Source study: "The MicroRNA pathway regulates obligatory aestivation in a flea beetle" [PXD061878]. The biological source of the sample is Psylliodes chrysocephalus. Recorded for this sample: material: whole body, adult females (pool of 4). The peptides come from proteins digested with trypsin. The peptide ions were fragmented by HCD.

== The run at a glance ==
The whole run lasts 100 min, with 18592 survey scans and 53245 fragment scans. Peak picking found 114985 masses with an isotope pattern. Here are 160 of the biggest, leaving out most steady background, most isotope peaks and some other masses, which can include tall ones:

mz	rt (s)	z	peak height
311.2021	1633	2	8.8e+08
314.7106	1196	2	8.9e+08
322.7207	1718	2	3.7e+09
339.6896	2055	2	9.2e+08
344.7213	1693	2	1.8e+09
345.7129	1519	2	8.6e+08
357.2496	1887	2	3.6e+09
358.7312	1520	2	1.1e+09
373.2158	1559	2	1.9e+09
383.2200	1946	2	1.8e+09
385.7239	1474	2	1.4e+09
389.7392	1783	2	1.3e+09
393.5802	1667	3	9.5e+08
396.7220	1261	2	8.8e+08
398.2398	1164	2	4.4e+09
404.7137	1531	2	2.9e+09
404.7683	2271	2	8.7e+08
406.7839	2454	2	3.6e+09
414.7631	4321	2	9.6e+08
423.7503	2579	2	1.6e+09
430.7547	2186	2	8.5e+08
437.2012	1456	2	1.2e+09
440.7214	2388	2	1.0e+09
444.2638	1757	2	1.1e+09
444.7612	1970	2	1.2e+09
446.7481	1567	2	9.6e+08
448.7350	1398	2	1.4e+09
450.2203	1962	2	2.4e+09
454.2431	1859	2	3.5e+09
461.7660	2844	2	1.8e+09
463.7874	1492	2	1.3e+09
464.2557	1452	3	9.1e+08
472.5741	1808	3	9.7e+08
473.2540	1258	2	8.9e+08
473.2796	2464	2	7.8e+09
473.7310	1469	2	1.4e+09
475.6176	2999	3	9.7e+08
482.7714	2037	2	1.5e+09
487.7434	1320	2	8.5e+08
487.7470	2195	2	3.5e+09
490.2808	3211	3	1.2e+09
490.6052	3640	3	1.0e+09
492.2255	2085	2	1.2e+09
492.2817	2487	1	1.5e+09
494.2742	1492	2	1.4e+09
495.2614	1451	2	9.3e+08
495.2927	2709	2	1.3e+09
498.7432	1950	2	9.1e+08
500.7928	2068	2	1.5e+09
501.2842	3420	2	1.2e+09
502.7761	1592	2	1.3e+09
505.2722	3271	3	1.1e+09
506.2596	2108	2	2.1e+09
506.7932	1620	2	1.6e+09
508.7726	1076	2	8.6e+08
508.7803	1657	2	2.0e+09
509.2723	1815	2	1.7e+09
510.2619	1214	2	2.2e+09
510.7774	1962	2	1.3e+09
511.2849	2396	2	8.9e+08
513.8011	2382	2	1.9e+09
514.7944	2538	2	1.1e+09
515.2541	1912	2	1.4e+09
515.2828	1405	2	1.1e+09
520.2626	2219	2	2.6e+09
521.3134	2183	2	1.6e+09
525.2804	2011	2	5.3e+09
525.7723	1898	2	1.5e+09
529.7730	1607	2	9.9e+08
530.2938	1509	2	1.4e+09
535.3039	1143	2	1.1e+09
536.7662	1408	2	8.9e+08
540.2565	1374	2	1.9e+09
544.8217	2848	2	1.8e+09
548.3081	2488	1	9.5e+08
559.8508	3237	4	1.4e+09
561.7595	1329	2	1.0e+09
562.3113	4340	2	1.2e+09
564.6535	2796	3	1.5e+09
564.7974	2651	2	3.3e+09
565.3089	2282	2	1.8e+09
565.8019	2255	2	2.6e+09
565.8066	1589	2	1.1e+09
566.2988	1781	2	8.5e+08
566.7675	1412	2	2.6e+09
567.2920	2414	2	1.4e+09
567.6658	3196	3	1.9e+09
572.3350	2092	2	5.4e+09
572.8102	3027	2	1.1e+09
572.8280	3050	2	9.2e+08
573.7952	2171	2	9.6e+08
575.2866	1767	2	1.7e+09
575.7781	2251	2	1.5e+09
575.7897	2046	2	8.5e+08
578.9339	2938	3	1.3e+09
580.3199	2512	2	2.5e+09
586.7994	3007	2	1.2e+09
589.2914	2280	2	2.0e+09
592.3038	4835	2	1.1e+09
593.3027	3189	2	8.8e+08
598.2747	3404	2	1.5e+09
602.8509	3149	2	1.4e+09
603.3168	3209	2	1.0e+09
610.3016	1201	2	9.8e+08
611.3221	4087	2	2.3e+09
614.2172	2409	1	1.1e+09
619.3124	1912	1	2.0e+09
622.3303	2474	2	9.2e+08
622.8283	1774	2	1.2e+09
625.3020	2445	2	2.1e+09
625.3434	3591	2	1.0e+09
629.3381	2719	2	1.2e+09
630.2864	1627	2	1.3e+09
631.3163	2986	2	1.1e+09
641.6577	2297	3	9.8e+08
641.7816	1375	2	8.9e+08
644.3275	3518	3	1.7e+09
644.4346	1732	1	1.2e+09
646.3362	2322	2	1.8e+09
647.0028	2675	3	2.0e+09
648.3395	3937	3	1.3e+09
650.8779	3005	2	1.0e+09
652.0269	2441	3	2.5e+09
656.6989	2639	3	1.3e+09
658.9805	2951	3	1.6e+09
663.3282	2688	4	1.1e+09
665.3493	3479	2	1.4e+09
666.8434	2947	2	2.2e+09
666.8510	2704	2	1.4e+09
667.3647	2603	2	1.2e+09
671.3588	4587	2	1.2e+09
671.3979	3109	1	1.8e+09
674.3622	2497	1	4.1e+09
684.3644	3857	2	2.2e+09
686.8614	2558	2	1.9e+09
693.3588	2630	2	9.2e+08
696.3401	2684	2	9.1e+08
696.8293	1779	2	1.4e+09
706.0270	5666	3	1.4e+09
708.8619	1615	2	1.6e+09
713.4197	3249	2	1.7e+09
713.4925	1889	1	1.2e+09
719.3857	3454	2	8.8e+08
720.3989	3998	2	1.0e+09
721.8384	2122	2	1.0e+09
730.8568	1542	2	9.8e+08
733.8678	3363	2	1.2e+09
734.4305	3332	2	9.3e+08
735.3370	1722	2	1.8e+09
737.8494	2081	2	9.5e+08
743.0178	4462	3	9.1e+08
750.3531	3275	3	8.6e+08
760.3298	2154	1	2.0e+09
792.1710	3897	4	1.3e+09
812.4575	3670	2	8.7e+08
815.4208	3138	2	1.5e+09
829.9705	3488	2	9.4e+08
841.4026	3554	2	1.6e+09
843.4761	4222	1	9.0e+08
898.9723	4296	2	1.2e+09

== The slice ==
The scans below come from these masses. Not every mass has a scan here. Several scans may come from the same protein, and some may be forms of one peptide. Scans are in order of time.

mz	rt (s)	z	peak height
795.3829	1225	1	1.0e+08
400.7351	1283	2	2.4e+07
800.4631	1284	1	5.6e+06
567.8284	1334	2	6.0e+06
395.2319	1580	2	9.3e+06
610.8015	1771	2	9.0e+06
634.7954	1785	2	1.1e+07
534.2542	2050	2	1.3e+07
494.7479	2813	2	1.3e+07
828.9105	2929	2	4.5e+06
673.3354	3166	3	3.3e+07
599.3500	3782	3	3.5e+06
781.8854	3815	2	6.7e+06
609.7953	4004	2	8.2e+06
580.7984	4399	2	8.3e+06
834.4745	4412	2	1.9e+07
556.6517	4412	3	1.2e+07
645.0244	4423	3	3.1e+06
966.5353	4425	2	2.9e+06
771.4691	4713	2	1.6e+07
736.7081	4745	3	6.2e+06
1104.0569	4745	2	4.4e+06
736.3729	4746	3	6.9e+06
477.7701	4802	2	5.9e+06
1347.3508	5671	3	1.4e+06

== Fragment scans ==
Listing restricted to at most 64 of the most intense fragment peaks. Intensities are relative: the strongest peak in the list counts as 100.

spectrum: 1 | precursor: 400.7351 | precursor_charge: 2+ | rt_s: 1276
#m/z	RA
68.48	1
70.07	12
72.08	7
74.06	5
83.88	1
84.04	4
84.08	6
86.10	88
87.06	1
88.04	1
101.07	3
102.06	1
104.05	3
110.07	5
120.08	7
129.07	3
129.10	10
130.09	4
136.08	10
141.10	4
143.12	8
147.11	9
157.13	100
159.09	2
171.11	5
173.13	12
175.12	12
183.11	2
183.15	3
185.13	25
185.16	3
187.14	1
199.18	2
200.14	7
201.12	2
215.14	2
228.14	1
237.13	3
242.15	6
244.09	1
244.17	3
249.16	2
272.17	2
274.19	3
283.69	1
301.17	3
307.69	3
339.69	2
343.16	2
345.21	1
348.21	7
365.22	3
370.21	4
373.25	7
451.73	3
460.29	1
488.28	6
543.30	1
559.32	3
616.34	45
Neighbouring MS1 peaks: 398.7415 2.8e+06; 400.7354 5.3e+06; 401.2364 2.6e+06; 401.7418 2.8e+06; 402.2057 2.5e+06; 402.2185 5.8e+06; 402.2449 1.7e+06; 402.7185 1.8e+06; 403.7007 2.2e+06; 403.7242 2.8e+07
Ranked matches:
* ALGADVVR (0.99)
Source protein: cystathionine beta-synthase (PSYICH_LOCUS253, A0A9P0G437)
Interpreted peaks: 72.08 imm V | 86.10 imm L/I | 88.04 imm D | 101.07 internal GA-CO | 129.07 internal GA | 143.12 internal LG-CO | 157.13 a2+ | 171.11 internal LG | 175.12 y1+ | 185.13 b2+ | 242.15 b3+ | 244.09 internal GAD | 274.19 y2+ | 343.16 internal GADV | 365.22 y7++ | 373.25 y3+ | 488.28 y4+ | 559.32 y5+ | 616.34 y6+

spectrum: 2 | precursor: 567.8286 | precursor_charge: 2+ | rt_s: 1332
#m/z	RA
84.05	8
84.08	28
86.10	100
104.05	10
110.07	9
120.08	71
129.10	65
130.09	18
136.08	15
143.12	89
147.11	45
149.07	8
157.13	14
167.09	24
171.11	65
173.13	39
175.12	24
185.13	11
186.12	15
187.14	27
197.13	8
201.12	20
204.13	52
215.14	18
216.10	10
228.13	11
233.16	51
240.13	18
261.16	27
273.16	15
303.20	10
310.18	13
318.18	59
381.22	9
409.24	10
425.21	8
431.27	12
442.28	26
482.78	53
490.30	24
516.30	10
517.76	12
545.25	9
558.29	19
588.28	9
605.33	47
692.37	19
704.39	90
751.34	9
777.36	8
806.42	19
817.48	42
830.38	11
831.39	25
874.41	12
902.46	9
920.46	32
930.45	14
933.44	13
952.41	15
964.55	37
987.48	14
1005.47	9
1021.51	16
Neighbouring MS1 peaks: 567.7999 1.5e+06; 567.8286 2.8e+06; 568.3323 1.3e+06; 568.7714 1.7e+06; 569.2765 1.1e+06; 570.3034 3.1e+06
Ranked matches:
* AVFIVDTNKK (0.99)
Source protein: 1-Cys peroxiredoxin (PSYICH_LOCUS8842, A0A9P0GD88)
Interpreted peaks: 84.08 imm K-NH3 | 86.10 imm L/I | 120.08 imm F | 129.10 y1-H2O+ | 130.09 y1-NH3+ | 143.12 a2+ | 147.11 y1+ | 171.11 b2+ | 216.10 internal TN | 233.16 internal FI-CO | 261.16 internal FI | 318.18 b3+ | 409.24 y7++ | 431.27 b4+ | 482.78 y8++ | 490.30 y4+ | 605.33 y5+ | 704.39 y6+ | 817.48 y7+ | 964.55 y8+

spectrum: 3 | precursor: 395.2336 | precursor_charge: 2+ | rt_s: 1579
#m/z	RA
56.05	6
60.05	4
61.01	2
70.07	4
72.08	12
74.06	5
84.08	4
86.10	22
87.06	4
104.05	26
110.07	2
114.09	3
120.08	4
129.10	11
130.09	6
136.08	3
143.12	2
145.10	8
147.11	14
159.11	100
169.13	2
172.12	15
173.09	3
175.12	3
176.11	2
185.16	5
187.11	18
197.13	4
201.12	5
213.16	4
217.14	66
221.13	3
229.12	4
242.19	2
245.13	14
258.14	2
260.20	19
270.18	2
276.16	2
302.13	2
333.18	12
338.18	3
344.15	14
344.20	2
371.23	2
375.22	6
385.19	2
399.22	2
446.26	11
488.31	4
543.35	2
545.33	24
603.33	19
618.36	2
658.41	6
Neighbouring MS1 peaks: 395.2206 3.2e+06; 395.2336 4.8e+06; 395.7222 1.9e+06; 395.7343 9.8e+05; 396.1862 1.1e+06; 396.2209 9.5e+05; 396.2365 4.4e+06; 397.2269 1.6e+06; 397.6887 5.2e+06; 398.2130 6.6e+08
Ranked matches:
* MIVLGEK (0.90)
Source protein: 1-Cys peroxiredoxin (PSYICH_LOCUS8842, A0A9P0GD88)
Interpreted peaks: 72.08 imm V | 84.08 imm K-NH3 | 86.10 imm L/I | 104.05 imm M | 129.10 y1-H2O+ | 130.09 y1-NH3+ | 147.11 y1+ | 185.16 internal IV-CO | 213.16 internal IV | 217.14 a2+ | 245.13 b2+ | 258.14 y2-H2O+ | 270.18 internal VLG | 276.16 y2+ | 333.18 y3+ | 344.20 b3+ | 399.22 internal VLGE | 446.26 y4+ | 545.33 y5+ | 658.41 y6+
Looks chimeric with: SVDIDLK, charge 2, m/z 395.22; its peaks: 187.11 b2+ | 260.20 y2+ | 302.13 b3+ | 375.22 y3+ | 488.31 y4+ | 603.33 y5+

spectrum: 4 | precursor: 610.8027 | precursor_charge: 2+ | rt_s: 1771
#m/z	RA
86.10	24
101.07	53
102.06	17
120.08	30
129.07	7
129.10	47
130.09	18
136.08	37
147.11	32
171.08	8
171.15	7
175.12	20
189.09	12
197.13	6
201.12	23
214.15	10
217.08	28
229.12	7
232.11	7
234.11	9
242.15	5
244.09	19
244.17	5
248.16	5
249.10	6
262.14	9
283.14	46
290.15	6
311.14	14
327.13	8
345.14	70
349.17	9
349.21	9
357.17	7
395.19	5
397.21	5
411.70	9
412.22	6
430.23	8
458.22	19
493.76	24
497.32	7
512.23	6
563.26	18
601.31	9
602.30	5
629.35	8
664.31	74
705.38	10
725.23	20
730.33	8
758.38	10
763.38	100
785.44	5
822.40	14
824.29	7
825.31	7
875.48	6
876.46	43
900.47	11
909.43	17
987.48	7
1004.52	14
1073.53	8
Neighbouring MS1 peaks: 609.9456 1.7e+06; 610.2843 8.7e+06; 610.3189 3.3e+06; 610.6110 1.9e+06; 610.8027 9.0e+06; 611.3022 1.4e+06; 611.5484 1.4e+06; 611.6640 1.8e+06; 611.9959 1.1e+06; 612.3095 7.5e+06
Ranked matches:
* TDQIVTC[Carbamidomethyl]LDR (0.99)
Source protein: cystathionine beta-synthase (PSYICH_LOCUS253, A0A9P0G437)
Interpreted peaks: 86.10 imm L/I | 101.07 imm Q | 175.12 y1+ | 189.09 a2+ | 201.12 internal VT | 214.15 internal QI-CO | 217.08 b2+ | 229.12 internal LD | 242.15 internal QI | 244.09 internal DQ | 290.15 y2+ | 327.13 b3-H2O+ | 345.14 b3+ | 357.17 internal DQI | 430.23 a4+ | 458.22 b4+ | 493.76 y8-H2O++ | 563.26 y4+ | 664.31 y5+ | 763.38 y6+ | 876.46 y7+ | 987.48 y8-NH3+ | 1004.52 y8+

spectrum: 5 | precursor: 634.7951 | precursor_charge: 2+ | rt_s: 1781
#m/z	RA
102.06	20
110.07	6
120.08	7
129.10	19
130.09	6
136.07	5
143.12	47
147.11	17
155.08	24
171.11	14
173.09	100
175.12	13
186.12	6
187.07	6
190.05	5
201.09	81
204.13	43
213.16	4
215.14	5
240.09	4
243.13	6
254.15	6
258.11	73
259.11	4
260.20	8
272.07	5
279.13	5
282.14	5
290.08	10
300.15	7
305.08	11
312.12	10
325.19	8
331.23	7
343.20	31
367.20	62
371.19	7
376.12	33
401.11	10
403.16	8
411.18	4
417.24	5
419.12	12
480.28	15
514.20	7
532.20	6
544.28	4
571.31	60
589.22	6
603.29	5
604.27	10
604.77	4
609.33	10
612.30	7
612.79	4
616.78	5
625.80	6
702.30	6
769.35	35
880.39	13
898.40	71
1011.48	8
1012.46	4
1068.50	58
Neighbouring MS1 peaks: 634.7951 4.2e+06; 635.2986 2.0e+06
Ranked matches:
* AEGIEC[Carbamidomethyl]EIYGK (0.99)
Source protein: cystathionine beta-synthase (PSYICH_LOCUS253, A0A9P0G437)
Interpreted peaks: 102.06 imm E | 129.10 y1-H2O+ | 130.09 y1-NH3+ | 136.07 imm Y | 143.12 internal GI-CO | 147.11 y1+ | 171.11 internal GI | 173.09 a2+ | 186.12 y2-H2O+ | 187.07 internal EG | 201.09 b2+ | 204.13 y2+ | 240.09 b3-H2O+ | 258.11 b3+ | 272.07 internal EC[Carbamidomethyl]-H2O | 290.08 internal EC[Carbamidomethyl] | 300.15 internal EGI | 343.20 a4+ | 367.20 y3+ | 371.19 b4+ | 401.11 internal EC[Carbamidomethyl]E-H2O | 403.16 internal IEC[Carbamidomethyl] | 419.12 internal EC[Carbamidomethyl]E | 480.28 y4+ | 625.80 precursor-H2O++ | 769.35 y6+ | 880.39 y7-H2O+ | 898.40 y7+ | 1011.48 y8+ | 1068.50 y9+

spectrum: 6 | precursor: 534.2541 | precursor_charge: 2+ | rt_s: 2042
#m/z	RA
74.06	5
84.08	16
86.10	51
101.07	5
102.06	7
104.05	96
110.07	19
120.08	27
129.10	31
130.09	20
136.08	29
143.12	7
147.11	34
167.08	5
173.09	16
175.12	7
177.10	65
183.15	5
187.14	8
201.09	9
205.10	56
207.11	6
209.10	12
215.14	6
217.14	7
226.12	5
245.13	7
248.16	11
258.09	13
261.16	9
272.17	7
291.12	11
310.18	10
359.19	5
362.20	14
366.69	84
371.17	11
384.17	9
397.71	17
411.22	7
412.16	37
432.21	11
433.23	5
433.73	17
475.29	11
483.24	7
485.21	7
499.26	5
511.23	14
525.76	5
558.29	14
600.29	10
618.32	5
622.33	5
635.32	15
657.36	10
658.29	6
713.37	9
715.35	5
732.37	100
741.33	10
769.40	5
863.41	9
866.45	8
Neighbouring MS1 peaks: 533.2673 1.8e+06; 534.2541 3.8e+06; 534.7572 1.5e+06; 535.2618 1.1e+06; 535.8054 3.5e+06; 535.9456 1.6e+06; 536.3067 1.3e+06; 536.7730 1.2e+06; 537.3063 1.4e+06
Ranked matches:
* GFMPC[Carbamidomethyl]INTK (0.99)
Source protein: cystathionine beta-synthase (PSYICH_LOCUS253, A0A9P0G437)
Interpreted peaks: 74.06 imm T | 84.08 imm K-NH3 | 86.10 imm L/I | 104.05 imm M | 120.08 imm F | 129.10 y1-H2O+ | 130.09 y1-NH3+ | 147.11 y1+ | 177.10 a2+ | 205.10 b2+ | 248.16 y2+ | 258.09 internal PC[Carbamidomethyl] | 362.20 y3+ | 366.69 y6++ | 371.17 internal PC[Carbamidomethyl]I | 432.21 y7++ | 475.29 y4+ | 635.32 y5+ | 715.35 y6-NH3+ | 732.37 y6+ | 863.41 y7+

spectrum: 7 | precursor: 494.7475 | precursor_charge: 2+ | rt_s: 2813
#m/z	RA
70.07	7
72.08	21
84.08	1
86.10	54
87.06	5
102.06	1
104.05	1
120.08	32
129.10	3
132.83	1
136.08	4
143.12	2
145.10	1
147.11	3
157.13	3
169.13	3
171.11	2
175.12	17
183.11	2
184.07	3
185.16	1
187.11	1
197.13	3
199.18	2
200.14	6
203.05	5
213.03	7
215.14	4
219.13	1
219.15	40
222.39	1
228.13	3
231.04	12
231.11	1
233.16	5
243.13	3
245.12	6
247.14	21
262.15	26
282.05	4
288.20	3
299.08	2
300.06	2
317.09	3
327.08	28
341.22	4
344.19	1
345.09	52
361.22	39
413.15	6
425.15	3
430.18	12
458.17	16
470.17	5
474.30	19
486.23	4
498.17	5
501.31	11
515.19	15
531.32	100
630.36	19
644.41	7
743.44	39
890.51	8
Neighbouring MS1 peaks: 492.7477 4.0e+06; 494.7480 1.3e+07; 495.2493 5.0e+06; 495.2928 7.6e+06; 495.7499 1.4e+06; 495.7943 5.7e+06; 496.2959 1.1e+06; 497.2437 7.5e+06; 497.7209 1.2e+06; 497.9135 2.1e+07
Ranked matches: unknown

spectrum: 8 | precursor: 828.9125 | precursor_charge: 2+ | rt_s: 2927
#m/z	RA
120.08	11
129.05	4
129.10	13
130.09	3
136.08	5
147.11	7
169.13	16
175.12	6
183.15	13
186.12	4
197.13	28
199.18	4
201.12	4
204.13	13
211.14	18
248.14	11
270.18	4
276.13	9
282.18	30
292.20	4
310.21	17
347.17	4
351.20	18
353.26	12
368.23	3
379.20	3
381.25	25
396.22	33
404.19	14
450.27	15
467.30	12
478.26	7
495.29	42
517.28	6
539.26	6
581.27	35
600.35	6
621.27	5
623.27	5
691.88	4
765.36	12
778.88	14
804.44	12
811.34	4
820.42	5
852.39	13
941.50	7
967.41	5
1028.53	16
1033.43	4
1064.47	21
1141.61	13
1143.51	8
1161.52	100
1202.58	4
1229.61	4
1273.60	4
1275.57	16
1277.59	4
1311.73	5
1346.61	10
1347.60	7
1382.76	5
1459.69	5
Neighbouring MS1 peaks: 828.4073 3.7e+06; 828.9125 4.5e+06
Ranked matches:
* VPLANPPDSPEGMFGK as its M+1 isotope (0.99)
Source protein: cystathionine beta-synthase (PSYICH_LOCUS253, A0A9P0G437)
Interpreted peaks: 120.08 imm F | 129.10 y1-H2O+ | 130.09 y1-NH3+ | 147.11 y1+ | 169.13 a2+ | 183.15 internal PL-CO | 186.12 y2-H2O+ | 197.13 b2+ | 204.13 y2+ | 211.14 internal PL | 282.18 internal PLA | 292.20 b3-H2O+ | 310.21 b3+ | 351.20 y3+ | 353.26 a4+ | 381.25 b4+ | 396.22 internal PLAN | 467.30 a5+ | 478.26 b5-NH3+ | 495.29 b5+ | 539.26 y5+ | 581.27 y11++ | 623.27 internal PPDSPE | 765.36 y7+ | 778.88 y15++ | 852.39 y8+ | 1064.47 y10+ | 1143.51 y11-H2O+ | 1161.52 y11+ | 1275.57 y12+ | 1346.61 y13+ | 1459.69 y14+

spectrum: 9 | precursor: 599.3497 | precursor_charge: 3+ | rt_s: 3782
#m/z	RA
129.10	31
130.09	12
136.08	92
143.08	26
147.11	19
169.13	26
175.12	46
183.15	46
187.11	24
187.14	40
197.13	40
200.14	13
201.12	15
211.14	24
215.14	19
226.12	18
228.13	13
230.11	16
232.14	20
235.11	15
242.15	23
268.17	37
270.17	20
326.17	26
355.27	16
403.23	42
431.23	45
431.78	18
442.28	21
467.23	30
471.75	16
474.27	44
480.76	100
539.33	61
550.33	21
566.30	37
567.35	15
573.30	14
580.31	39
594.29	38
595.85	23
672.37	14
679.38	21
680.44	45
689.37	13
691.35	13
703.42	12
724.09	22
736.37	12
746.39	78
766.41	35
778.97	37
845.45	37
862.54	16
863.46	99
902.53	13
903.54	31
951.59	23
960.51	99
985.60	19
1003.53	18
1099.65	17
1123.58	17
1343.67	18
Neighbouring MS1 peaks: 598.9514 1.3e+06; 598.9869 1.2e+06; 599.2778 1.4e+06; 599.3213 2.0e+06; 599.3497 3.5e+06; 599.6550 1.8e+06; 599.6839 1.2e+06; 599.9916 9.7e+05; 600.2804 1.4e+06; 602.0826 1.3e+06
Ranked matches:
* KILPDILSAVGNTPMVK (0.99)
Source protein: cystathionine beta-synthase (PSYICH_LOCUS253, A0A9P0G437)
Interpreted peaks: 129.10 y1-H2O+ | 130.09 y1-NH3+ | 147.11 y1+ | 169.13 b3-H2O++ | 355.27 b3+ | 431.78 b8-H2O++ | 474.27 y4+ | 567.35 b5+ | 680.44 b6+ | 689.37 y6+ | 746.39 y7+ | 845.45 y8+ | 862.54 b8-H2O+ | 951.59 b9+ | 1003.53 y10+

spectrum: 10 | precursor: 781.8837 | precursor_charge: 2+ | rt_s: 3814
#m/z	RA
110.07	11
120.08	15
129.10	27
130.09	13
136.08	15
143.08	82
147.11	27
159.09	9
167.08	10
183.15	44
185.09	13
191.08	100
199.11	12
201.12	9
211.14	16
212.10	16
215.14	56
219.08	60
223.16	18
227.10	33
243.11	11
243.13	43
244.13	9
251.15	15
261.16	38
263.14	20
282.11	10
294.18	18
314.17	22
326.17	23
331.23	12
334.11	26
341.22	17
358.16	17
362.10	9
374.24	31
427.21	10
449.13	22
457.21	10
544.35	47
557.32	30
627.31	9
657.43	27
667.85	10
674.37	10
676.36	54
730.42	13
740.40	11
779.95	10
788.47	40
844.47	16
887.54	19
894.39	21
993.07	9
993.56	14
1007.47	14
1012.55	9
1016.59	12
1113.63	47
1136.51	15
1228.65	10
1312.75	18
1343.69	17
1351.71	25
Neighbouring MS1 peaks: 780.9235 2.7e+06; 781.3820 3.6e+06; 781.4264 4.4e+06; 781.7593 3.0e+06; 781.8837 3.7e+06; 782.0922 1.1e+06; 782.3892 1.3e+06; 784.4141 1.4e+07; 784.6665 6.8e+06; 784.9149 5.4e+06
Ranked matches:
* SMDDPEVMIGIINK as its M+1 isotope (0.90)
Interpreted peaks: 129.10 y1-H2O+ | 130.09 y1-NH3+ | 147.11 y1+ | 191.08 a2+ | 219.08 b2+ | 244.13 y2-NH3+ | 261.16 y2+ | 326.17 internal PEV | 334.11 b3+ | 341.22 internal IIN | 362.10 internal MDD | 374.24 y3+ | 449.13 b4+ | 457.21 internal PEVM | 544.35 y5+ | 557.32 y10++ | 627.31 internal PEVMIG | 657.43 y6+ | 788.47 y7+ | 887.54 y8+ | 1016.59 y9+ | 1113.63 y10+ | 1228.65 y11+ | 1343.69 y12+

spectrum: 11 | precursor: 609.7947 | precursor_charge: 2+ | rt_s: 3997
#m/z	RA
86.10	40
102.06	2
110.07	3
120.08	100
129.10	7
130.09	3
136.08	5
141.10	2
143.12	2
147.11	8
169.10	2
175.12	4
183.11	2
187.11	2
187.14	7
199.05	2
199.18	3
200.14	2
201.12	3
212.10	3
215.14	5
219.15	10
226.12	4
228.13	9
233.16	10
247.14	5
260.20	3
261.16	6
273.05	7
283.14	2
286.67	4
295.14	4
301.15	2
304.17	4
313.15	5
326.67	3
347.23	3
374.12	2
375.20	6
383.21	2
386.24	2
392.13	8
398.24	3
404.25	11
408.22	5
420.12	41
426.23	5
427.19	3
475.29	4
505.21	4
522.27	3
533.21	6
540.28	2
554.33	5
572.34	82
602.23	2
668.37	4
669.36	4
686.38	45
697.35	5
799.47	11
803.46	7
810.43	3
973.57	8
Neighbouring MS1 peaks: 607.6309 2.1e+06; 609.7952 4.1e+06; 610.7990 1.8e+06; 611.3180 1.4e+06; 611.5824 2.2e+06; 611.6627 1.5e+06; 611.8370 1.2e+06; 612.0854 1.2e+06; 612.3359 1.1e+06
Ranked matches:
* C[Pyro-carbamidomethyl]EFLNPAGSIK (0.75)
Source protein: cystathionine beta-synthase (PSYICH_LOCUS253, A0A9P0G437), if the peptide is right
Interpreted peaks: 86.10 imm L/I | 102.06 imm E | 120.08 imm F | 129.10 y1-H2O+ | 130.09 y1-NH3+ | 141.10 internal PA-CO | 147.11 y1+ | 169.10 internal PA | 183.11 internal SI-H2O | 200.14 internal LN-CO | 201.12 internal SI | 212.10 internal NP | 226.12 internal PAG | 228.13 internal LN | 233.16 internal FL-CO | 260.20 y2+ | 261.16 internal FL | 273.05 b2+ | 283.14 internal NPA | 286.67 y6++ | 313.15 internal PAGS | 347.23 y3+ | 375.20 internal FLN | 386.24 y4-H2O+ | 392.13 a3+ | 404.25 y4+ | 420.12 b3+ | 475.29 y5+ | 505.21 a4+ | 533.21 b4+ | 554.33 y6-H2O+ | 572.34 y6+ | 668.37 y7-H2O+ | 669.36 y7-NH3+ | 686.38 y7+ | 799.47 y8+

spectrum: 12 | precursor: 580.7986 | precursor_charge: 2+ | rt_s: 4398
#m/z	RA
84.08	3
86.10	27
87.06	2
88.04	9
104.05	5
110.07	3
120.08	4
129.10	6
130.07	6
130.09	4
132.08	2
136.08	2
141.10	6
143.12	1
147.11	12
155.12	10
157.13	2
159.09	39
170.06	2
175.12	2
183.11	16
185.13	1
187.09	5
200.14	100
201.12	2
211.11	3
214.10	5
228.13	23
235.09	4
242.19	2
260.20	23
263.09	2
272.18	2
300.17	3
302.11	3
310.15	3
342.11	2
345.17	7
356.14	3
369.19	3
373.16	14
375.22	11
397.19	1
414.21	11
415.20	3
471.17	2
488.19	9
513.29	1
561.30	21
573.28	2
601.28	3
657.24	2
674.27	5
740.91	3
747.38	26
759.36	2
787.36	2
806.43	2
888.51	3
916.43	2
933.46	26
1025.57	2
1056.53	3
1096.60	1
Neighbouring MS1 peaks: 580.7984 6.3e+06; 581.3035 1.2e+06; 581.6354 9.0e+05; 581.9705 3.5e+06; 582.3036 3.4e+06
Ranked matches:
* NLWWWDIK (0.99)
Source protein: cystathionine beta-synthase (PSYICH_LOCUS253, A0A9P0G437)
Interpreted peaks: 84.08 imm K-NH3 | 86.10 imm L/I | 87.06 a1+ | 88.04 imm D | 129.10 y1-H2O+ | 130.09 y1-NH3+ | 147.11 y1+ | 159.09 imm W | 200.14 a2+ | 211.11 b2-NH3+ | 228.13 b2+ | 242.19 y2-H2O+ | 260.20 y2+ | 272.18 internal LW-CO | 300.17 internal LW | 302.11 internal WD | 345.17 internal WW-CO | 373.16 internal WW | 375.22 y3+ | 397.19 b3-NH3+ | 414.21 b3+ | 415.20 internal WDI | 488.19 internal WWD | 561.30 y4+ | 674.27 internal WWWD | 747.38 y5+ | 916.43 y6-NH3+ | 933.46 y6+

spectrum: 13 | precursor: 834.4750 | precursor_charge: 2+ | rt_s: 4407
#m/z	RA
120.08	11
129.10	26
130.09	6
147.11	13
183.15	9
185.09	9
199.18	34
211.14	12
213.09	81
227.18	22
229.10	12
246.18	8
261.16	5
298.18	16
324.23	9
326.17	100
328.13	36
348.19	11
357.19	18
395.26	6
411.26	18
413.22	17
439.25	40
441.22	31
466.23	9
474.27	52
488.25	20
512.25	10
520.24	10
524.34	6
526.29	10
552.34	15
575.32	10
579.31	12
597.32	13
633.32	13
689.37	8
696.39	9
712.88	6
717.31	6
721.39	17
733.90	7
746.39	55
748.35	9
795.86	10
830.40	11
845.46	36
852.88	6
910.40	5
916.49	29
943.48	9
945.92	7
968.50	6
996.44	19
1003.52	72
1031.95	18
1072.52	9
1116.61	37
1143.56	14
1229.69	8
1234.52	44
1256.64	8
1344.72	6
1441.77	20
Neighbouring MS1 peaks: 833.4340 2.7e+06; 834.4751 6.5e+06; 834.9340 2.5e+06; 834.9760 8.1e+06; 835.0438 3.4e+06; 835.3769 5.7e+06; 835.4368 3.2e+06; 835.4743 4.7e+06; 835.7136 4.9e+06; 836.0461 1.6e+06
Against scan 9, the neutral mass is about 128.09 Da lighter. The peaks in common include that scan's y1+, y4+, y6+, y7+, y8+ and y10+. Moved by the same mass: that scan's b3+ to 227.18 (b2+ here), b5+ to 439.25 (b4+ here), b6+ to 552.34 (b5+ here).
Ranked matches:
* ILPDILSAVGNTPMVK (0.99)
Source protein: cystathionine beta-synthase (PSYICH_LOCUS253, A0A9P0G437)
Interpreted peaks: 129.10 y1-H2O+ | 130.09 y1-NH3+ | 147.11 y1+ | 183.15 internal LP-CO | 185.09 internal PD-CO | 199.18 a2+ | 211.14 internal LP | 213.09 internal PD | 227.18 b2+ | 229.10 internal PM | 246.18 y2+ | 324.23 b3+ | 326.17 internal LPD | 411.26 a4+ | 439.25 b4+ | 474.27 y4+ | 526.29 internal PDILS | 552.34 b5+ | 575.32 y5+ | 597.32 internal PDILSA | 689.37 y6+ | 721.39 y14++ | 746.39 y7+ | 845.46 y8+ | 916.49 y9+ | 1003.52 y10+ | 1116.61 y11+ | 1229.69 y12+ | 1344.72 y13+ | 1441.77 y14+
Looks chimeric with: AMPLLAEIINDPESR, charge 2, m/z 834.94; its peaks: 413.22 b4+ | 488.25 y4+ | 830.40 y7+ | 943.48 y8+ | 1072.52 y9+ | 1143.56 y10+ | 1256.64 y11+

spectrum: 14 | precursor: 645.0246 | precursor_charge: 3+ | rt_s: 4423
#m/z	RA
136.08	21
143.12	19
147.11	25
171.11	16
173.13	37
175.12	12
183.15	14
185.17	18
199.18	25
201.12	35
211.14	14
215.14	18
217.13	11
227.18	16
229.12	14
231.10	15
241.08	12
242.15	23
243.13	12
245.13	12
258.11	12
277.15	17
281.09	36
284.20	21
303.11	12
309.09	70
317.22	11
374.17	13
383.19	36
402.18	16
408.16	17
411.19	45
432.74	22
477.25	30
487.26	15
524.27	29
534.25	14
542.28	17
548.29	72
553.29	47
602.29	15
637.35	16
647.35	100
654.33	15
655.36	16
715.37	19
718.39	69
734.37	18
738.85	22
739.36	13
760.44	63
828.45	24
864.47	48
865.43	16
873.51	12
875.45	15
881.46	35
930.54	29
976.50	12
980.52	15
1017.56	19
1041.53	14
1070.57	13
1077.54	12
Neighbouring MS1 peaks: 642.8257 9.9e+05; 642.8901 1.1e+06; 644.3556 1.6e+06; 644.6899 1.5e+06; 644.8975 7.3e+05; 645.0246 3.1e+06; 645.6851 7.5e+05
Ranked matches:
* EEGLLIGTTSGLLVAC[Carbamidomethyl]AVK as its M+2 isotope (0.99)
Source protein: cystathionine beta-synthase (PSYICH_LOCUS253, A0A9P0G437)
Interpreted peaks: 147.11 y1+ | 231.10 a2+ | 241.08 b2-H2O+ | 284.20 internal GLL | 303.11 internal AC[Carbamidomethyl]A | 317.22 y3+ | 402.18 internal VAC[Carbamidomethyl]A | 411.19 b4-H2O+ | 477.25 y4+ | 524.27 b5-H2O+ | 542.28 b5+ | 548.29 y5+ | 637.35 b6-H2O+ | 647.35 y6+ | 655.36 b6+ | 760.44 y7+ | 873.51 y8+ | 930.54 y9+ | 1017.56 y10+

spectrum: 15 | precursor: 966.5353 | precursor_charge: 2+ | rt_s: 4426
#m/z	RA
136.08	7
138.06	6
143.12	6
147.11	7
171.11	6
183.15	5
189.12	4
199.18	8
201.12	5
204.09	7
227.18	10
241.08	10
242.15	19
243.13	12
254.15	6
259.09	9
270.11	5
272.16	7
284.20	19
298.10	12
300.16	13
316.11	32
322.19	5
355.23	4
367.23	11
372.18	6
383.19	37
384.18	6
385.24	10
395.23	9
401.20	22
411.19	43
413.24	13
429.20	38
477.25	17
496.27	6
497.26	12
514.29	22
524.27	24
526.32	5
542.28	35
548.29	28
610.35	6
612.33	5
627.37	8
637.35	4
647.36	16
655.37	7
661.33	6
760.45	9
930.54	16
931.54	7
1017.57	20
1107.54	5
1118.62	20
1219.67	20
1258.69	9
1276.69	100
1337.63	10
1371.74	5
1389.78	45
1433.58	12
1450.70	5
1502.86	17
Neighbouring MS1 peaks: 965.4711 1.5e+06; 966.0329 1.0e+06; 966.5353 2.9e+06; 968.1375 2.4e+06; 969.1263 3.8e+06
Ranked matches:
* EEGLLIGTTSGLLVAC[Carbamidomethyl]AVK as its M+1 isotope (0.99)
Source protein: cystathionine beta-synthase (PSYICH_LOCUS253, A0A9P0G437)
Interpreted peaks: 143.12 internal GL-CO | 147.11 y1+ | 171.11 internal GL | 199.18 internal LL-CO | 227.18 internal LL | 241.08 b2-H2O+ | 254.15 internal IGT-H2O | 259.09 b2+ | 272.16 internal IGT | 284.20 internal GLL | 298.10 b3-H2O+ | 300.16 internal EGL | 316.11 b3+ | 385.24 internal LIGT | 401.20 a4+ | 411.19 b4-H2O+ | 413.24 internal EGLL | 429.20 b4+ | 477.25 y4+ | 514.29 a5+ | 524.27 b5-H2O+ | 542.28 b5+ | 548.29 y5+ | 610.35 y12++ | 627.37 a6+ | 637.35 b6-H2O+ | 647.36 y6+ | 655.37 b6+ | 760.45 y7+ | 930.54 y9+ | 1017.57 y10+ | 1118.62 y11+ | 1219.67 y12+ | 1258.69 y13-H2O+ | 1276.69 y13+ | 1389.78 y14+ | 1502.86 y15+

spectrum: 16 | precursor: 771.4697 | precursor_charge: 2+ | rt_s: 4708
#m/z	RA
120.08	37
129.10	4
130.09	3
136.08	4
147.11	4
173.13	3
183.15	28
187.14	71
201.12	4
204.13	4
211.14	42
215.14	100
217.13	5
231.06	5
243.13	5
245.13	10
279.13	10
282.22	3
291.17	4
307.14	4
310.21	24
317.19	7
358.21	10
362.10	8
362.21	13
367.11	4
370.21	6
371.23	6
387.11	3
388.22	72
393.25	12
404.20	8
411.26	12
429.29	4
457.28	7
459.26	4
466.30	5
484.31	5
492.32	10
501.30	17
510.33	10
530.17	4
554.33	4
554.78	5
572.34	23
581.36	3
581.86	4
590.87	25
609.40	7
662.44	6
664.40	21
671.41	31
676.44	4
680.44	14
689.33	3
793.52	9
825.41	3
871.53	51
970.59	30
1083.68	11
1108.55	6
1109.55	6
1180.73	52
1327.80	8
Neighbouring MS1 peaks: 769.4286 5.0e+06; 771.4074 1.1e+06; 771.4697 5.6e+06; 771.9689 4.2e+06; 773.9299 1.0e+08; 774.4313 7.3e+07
Ranked matches:
* TLFPLVTVVALPSGK (0.99)
Source protein: 1-Cys peroxiredoxin (PSYICH_LOCUS8842, A0A9P0GD88)
Interpreted peaks: 120.08 imm F | 129.10 y1-H2O+ | 130.09 y1-NH3+ | 147.11 y1+ | 173.13 internal VT-CO | 183.15 internal PL-CO | 187.14 a2+ | 201.12 internal VT | 204.13 y2+ | 211.14 internal PL | 215.14 b2+ | 217.13 internal FP-CO | 245.13 internal FP | 291.17 y3+ | 310.21 internal PLV | 358.21 internal LFP | 362.21 b3+ | 370.21 y4-H2O+ | 371.23 internal TVVA | 388.22 y4+ | 411.26 internal PLVT | 457.28 internal FPLV | 459.26 b4+ | 501.30 y5+ | 510.33 internal PLVTV | 554.33 b5-H2O+ | 572.34 b5+ | 581.86 y12-H2O++ | 590.87 y12++ | 609.40 internal PLVTVV | 664.40 y13++ | 671.41 b6+ | 871.53 b8+ | 970.59 b9+ | 1083.68 y11+ | 1180.73 y12+ | 1327.80 y13+

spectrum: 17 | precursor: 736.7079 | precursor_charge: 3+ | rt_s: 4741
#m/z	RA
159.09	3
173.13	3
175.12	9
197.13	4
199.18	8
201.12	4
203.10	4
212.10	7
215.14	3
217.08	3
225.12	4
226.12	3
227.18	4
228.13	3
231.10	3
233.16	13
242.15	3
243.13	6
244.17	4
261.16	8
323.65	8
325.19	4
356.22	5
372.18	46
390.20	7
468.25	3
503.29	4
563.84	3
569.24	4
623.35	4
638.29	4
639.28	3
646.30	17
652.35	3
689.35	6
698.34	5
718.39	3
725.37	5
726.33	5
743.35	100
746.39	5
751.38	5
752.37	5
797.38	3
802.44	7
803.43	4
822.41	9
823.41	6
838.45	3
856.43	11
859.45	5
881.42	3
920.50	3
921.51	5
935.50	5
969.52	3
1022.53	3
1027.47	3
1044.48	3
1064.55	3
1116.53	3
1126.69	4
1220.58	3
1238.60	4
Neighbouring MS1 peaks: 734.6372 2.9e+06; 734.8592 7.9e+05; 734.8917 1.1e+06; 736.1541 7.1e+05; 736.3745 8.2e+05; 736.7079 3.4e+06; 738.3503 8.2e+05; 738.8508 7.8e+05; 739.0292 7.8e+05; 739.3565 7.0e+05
Ranked matches:
* FIEIEGIGYSELLPPVC[Carbamidomethyl]DR as its M+1 isotope (0.99)
Source protein: cystathionine beta-synthase (PSYICH_LOCUS253, A0A9P0G437)
Interpreted peaks: 175.12 y1+ | 197.13 internal PV | 199.18 internal LL-CO | 215.14 internal IE-CO | 217.08 y3-NH3++ | 225.12 internal IE-H2O | 227.18 internal LL | 228.13 internal GIG | 233.16 a2+ | 243.13 internal IE | 261.16 b2+ | 323.65 y5++ | 356.22 internal IEI | 372.18 y6++ | 390.20 b3+ | 503.29 b4+ | 569.24 internal PPVC[Carbamidomethyl]D | 646.30 y5+ | 689.35 b6+ | 726.33 y6-NH3+ | 743.35 y6+ | 751.38 y13-NH3++ | 802.44 b7+ | 856.43 y7+ | 859.45 b8+ | 969.52 y8+ | 1022.53 b9+ | 1220.58 b11-H2O+ | 1238.60 b11+

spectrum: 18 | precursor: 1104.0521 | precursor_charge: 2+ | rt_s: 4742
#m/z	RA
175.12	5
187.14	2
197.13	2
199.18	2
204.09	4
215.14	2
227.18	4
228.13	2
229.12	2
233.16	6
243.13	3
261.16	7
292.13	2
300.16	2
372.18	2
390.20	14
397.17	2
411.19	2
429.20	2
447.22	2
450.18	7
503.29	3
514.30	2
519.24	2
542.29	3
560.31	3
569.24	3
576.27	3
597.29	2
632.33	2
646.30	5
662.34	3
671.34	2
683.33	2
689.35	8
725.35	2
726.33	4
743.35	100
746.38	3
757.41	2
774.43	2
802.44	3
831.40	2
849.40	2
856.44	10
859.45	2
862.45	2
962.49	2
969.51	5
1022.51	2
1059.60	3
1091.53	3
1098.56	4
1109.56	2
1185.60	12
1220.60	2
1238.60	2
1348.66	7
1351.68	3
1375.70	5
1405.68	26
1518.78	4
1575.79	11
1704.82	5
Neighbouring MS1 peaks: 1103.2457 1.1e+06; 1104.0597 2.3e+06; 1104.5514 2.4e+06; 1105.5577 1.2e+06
Ranked matches:
* FIEIEGIGYSELLPPVC[Carbamidomethyl]DR (0.99)
Source protein: cystathionine beta-synthase (PSYICH_LOCUS253, A0A9P0G437)
Interpreted peaks: 175.12 y1+ | 197.13 internal PV | 199.18 internal LL-CO | 215.14 internal IE-CO | 227.18 internal LL | 228.13 internal GIG | 233.16 a2+ | 243.13 internal IE | 261.16 b2+ | 300.16 internal IEG | 390.20 b3+ | 450.18 y3+ | 503.29 b4+ | 569.24 internal PPVC[Carbamidomethyl]D | 632.33 b5+ | 646.30 y5+ | 671.34 b6-H2O+ | 689.35 b6+ | 725.35 y6-H2O+ | 726.33 y6-NH3+ | 743.35 y6+ | 802.44 b7+ | 856.44 y7+ | 859.45 b8+ | 969.51 y8+ | 1022.51 b9+ | 1091.53 b10-H2O+ | 1098.56 y9+ | 1109.56 b10+ | 1185.60 y10+ | 1220.60 b11-H2O+ | 1238.60 b11+ | 1348.66 y11+ | 1351.68 b12+ | 1405.68 y12+ | 1518.78 y13+ | 1575.79 y14+ | 1704.82 y15+

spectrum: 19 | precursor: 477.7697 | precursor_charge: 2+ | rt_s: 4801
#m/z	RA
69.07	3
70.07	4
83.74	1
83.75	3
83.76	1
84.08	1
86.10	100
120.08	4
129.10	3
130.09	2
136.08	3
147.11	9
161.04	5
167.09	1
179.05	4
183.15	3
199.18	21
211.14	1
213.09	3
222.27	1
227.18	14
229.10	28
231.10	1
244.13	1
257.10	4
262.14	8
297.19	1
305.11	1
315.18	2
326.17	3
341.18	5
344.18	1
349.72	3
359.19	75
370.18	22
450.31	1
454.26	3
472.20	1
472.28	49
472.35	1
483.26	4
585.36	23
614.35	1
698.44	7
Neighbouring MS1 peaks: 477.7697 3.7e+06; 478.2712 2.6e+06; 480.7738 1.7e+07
Ranked matches:
* C[Pyro-carbamidomethyl]IIILPDK (0.75)
Source protein: cystathionine beta-synthase (PSYICH_LOCUS253, A0A9P0G437), if the peptide is right
Interpreted peaks: 70.07 imm P | 84.08 imm K-NH3 | 86.10 imm L/I | 129.10 y1-H2O+ | 130.09 y1-NH3+ | 147.11 y1+ | 183.15 internal LP-CO | 199.18 internal II-CO | 211.14 internal LP | 213.09 internal PD | 227.18 internal II | 229.10 a2+ | 244.13 y2-H2O+ | 257.10 b2+ | 262.14 y2+ | 326.17 internal LPD | 341.18 y3-H2O+ | 349.72 y6++ | 359.19 y3+ | 370.18 b3+ | 454.26 y4-H2O+ | 472.28 y4+ | 483.26 b4+ | 585.36 y5+ | 698.44 y6+

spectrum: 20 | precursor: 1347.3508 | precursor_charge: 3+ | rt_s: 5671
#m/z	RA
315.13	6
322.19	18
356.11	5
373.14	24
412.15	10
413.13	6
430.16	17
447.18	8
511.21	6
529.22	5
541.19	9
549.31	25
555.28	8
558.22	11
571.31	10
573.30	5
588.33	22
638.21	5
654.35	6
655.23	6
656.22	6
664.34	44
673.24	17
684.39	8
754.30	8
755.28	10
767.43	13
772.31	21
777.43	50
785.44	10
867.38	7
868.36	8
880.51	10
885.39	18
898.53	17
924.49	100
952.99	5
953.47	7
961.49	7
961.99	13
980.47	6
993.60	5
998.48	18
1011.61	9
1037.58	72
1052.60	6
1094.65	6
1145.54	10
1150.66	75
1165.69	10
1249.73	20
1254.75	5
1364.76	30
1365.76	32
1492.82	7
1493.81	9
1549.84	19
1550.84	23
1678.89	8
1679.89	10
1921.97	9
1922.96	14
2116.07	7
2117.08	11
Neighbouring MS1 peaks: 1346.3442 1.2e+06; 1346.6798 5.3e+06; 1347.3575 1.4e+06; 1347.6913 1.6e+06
Ranked matches: none found

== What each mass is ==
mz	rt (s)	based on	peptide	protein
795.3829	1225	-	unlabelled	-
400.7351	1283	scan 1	ALGADVVR	cystathionine beta-synthase (A0A9P0G437)
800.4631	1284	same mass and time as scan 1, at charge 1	ALGADVVR	cystathionine beta-synthase (A0A9P0G437)
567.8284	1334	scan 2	AVFIVDTNKK	1-Cys peroxiredoxin (A0A9P0GD88)
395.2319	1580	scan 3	MIVLGEK	1-Cys peroxiredoxin (A0A9P0GD88)
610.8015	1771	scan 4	TDQIVTC[Carbamidomethyl]LDR	cystathionine beta-synthase (A0A9P0G437)
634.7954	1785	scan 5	AEGIEC[Carbamidomethyl]EIYGK	cystathionine beta-synthase (A0A9P0G437)
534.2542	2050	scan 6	GFMPC[Carbamidomethyl]INTK	cystathionine beta-synthase (A0A9P0G437)
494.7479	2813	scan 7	unlabelled	-
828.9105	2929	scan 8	VPLANPPDSPEGMFGK as its M+1 isotope	cystathionine beta-synthase (A0A9P0G437)
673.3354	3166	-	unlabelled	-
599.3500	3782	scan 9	KILPDILSAVGNTPMVK	cystathionine beta-synthase (A0A9P0G437)
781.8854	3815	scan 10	SMDDPEVMIGIINK as its M+1 isotope	-
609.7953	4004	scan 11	C[Pyro-carbamidomethyl]EFLNPAGSIK (uncertain)	cystathionine beta-synthase (A0A9P0G437), if the peptide is right
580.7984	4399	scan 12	NLWWWDIK	cystathionine beta-synthase (A0A9P0G437)
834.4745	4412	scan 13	ILPDILSAVGNTPMVK	cystathionine beta-synthase (A0A9P0G437)
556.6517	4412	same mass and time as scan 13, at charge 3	ILPDILSAVGNTPMVK	cystathionine beta-synthase (A0A9P0G437)
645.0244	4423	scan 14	EEGLLIGTTSGLLVAC[Carbamidomethyl]AVK as its M+2 isotope	cystathionine beta-synthase (A0A9P0G437)
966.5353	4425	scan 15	EEGLLIGTTSGLLVAC[Carbamidomethyl]AVK as its M+1 isotope	cystathionine beta-synthase (A0A9P0G437)
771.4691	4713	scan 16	TLFPLVTVVALPSGK	1-Cys peroxiredoxin (A0A9P0GD88)
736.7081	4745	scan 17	FIEIEGIGYSELLPPVC[Carbamidomethyl]DR as its M+1 isotope	cystathionine beta-synthase (A0A9P0G437)
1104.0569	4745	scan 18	FIEIEGIGYSELLPPVC[Carbamidomethyl]DR	cystathionine beta-synthase (A0A9P0G437)
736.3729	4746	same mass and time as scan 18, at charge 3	FIEIEGIGYSELLPPVC[Carbamidomethyl]DR	cystathionine beta-synthase (A0A9P0G437)
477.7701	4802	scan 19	C[Pyro-carbamidomethyl]IIILPDK (uncertain)	cystathionine beta-synthase (A0A9P0G437), if the peptide is right
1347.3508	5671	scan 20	unlabelled	-

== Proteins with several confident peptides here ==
- Scans 1, 4, 5, 6, 8, 9, 12, 13, 14, 15, 17 and 18: 10 peptides of cystathionine beta-synthase (PSYICH_LOCUS253, A0A9P0G437). These scans cover residues 46-62, 69-79, 154-177, 271-289, 313-331, 369-385 and 448-457 of its 512 residues. Scans 11 and 19 may belong here too.
- Scans 2, 3 and 16: 3 peptides of 1-Cys peroxiredoxin (PSYICH_LOCUS8842, A0A9P0GD88). These scans cover residues 1-7, 129-138 and 196-210 of its 220 residues.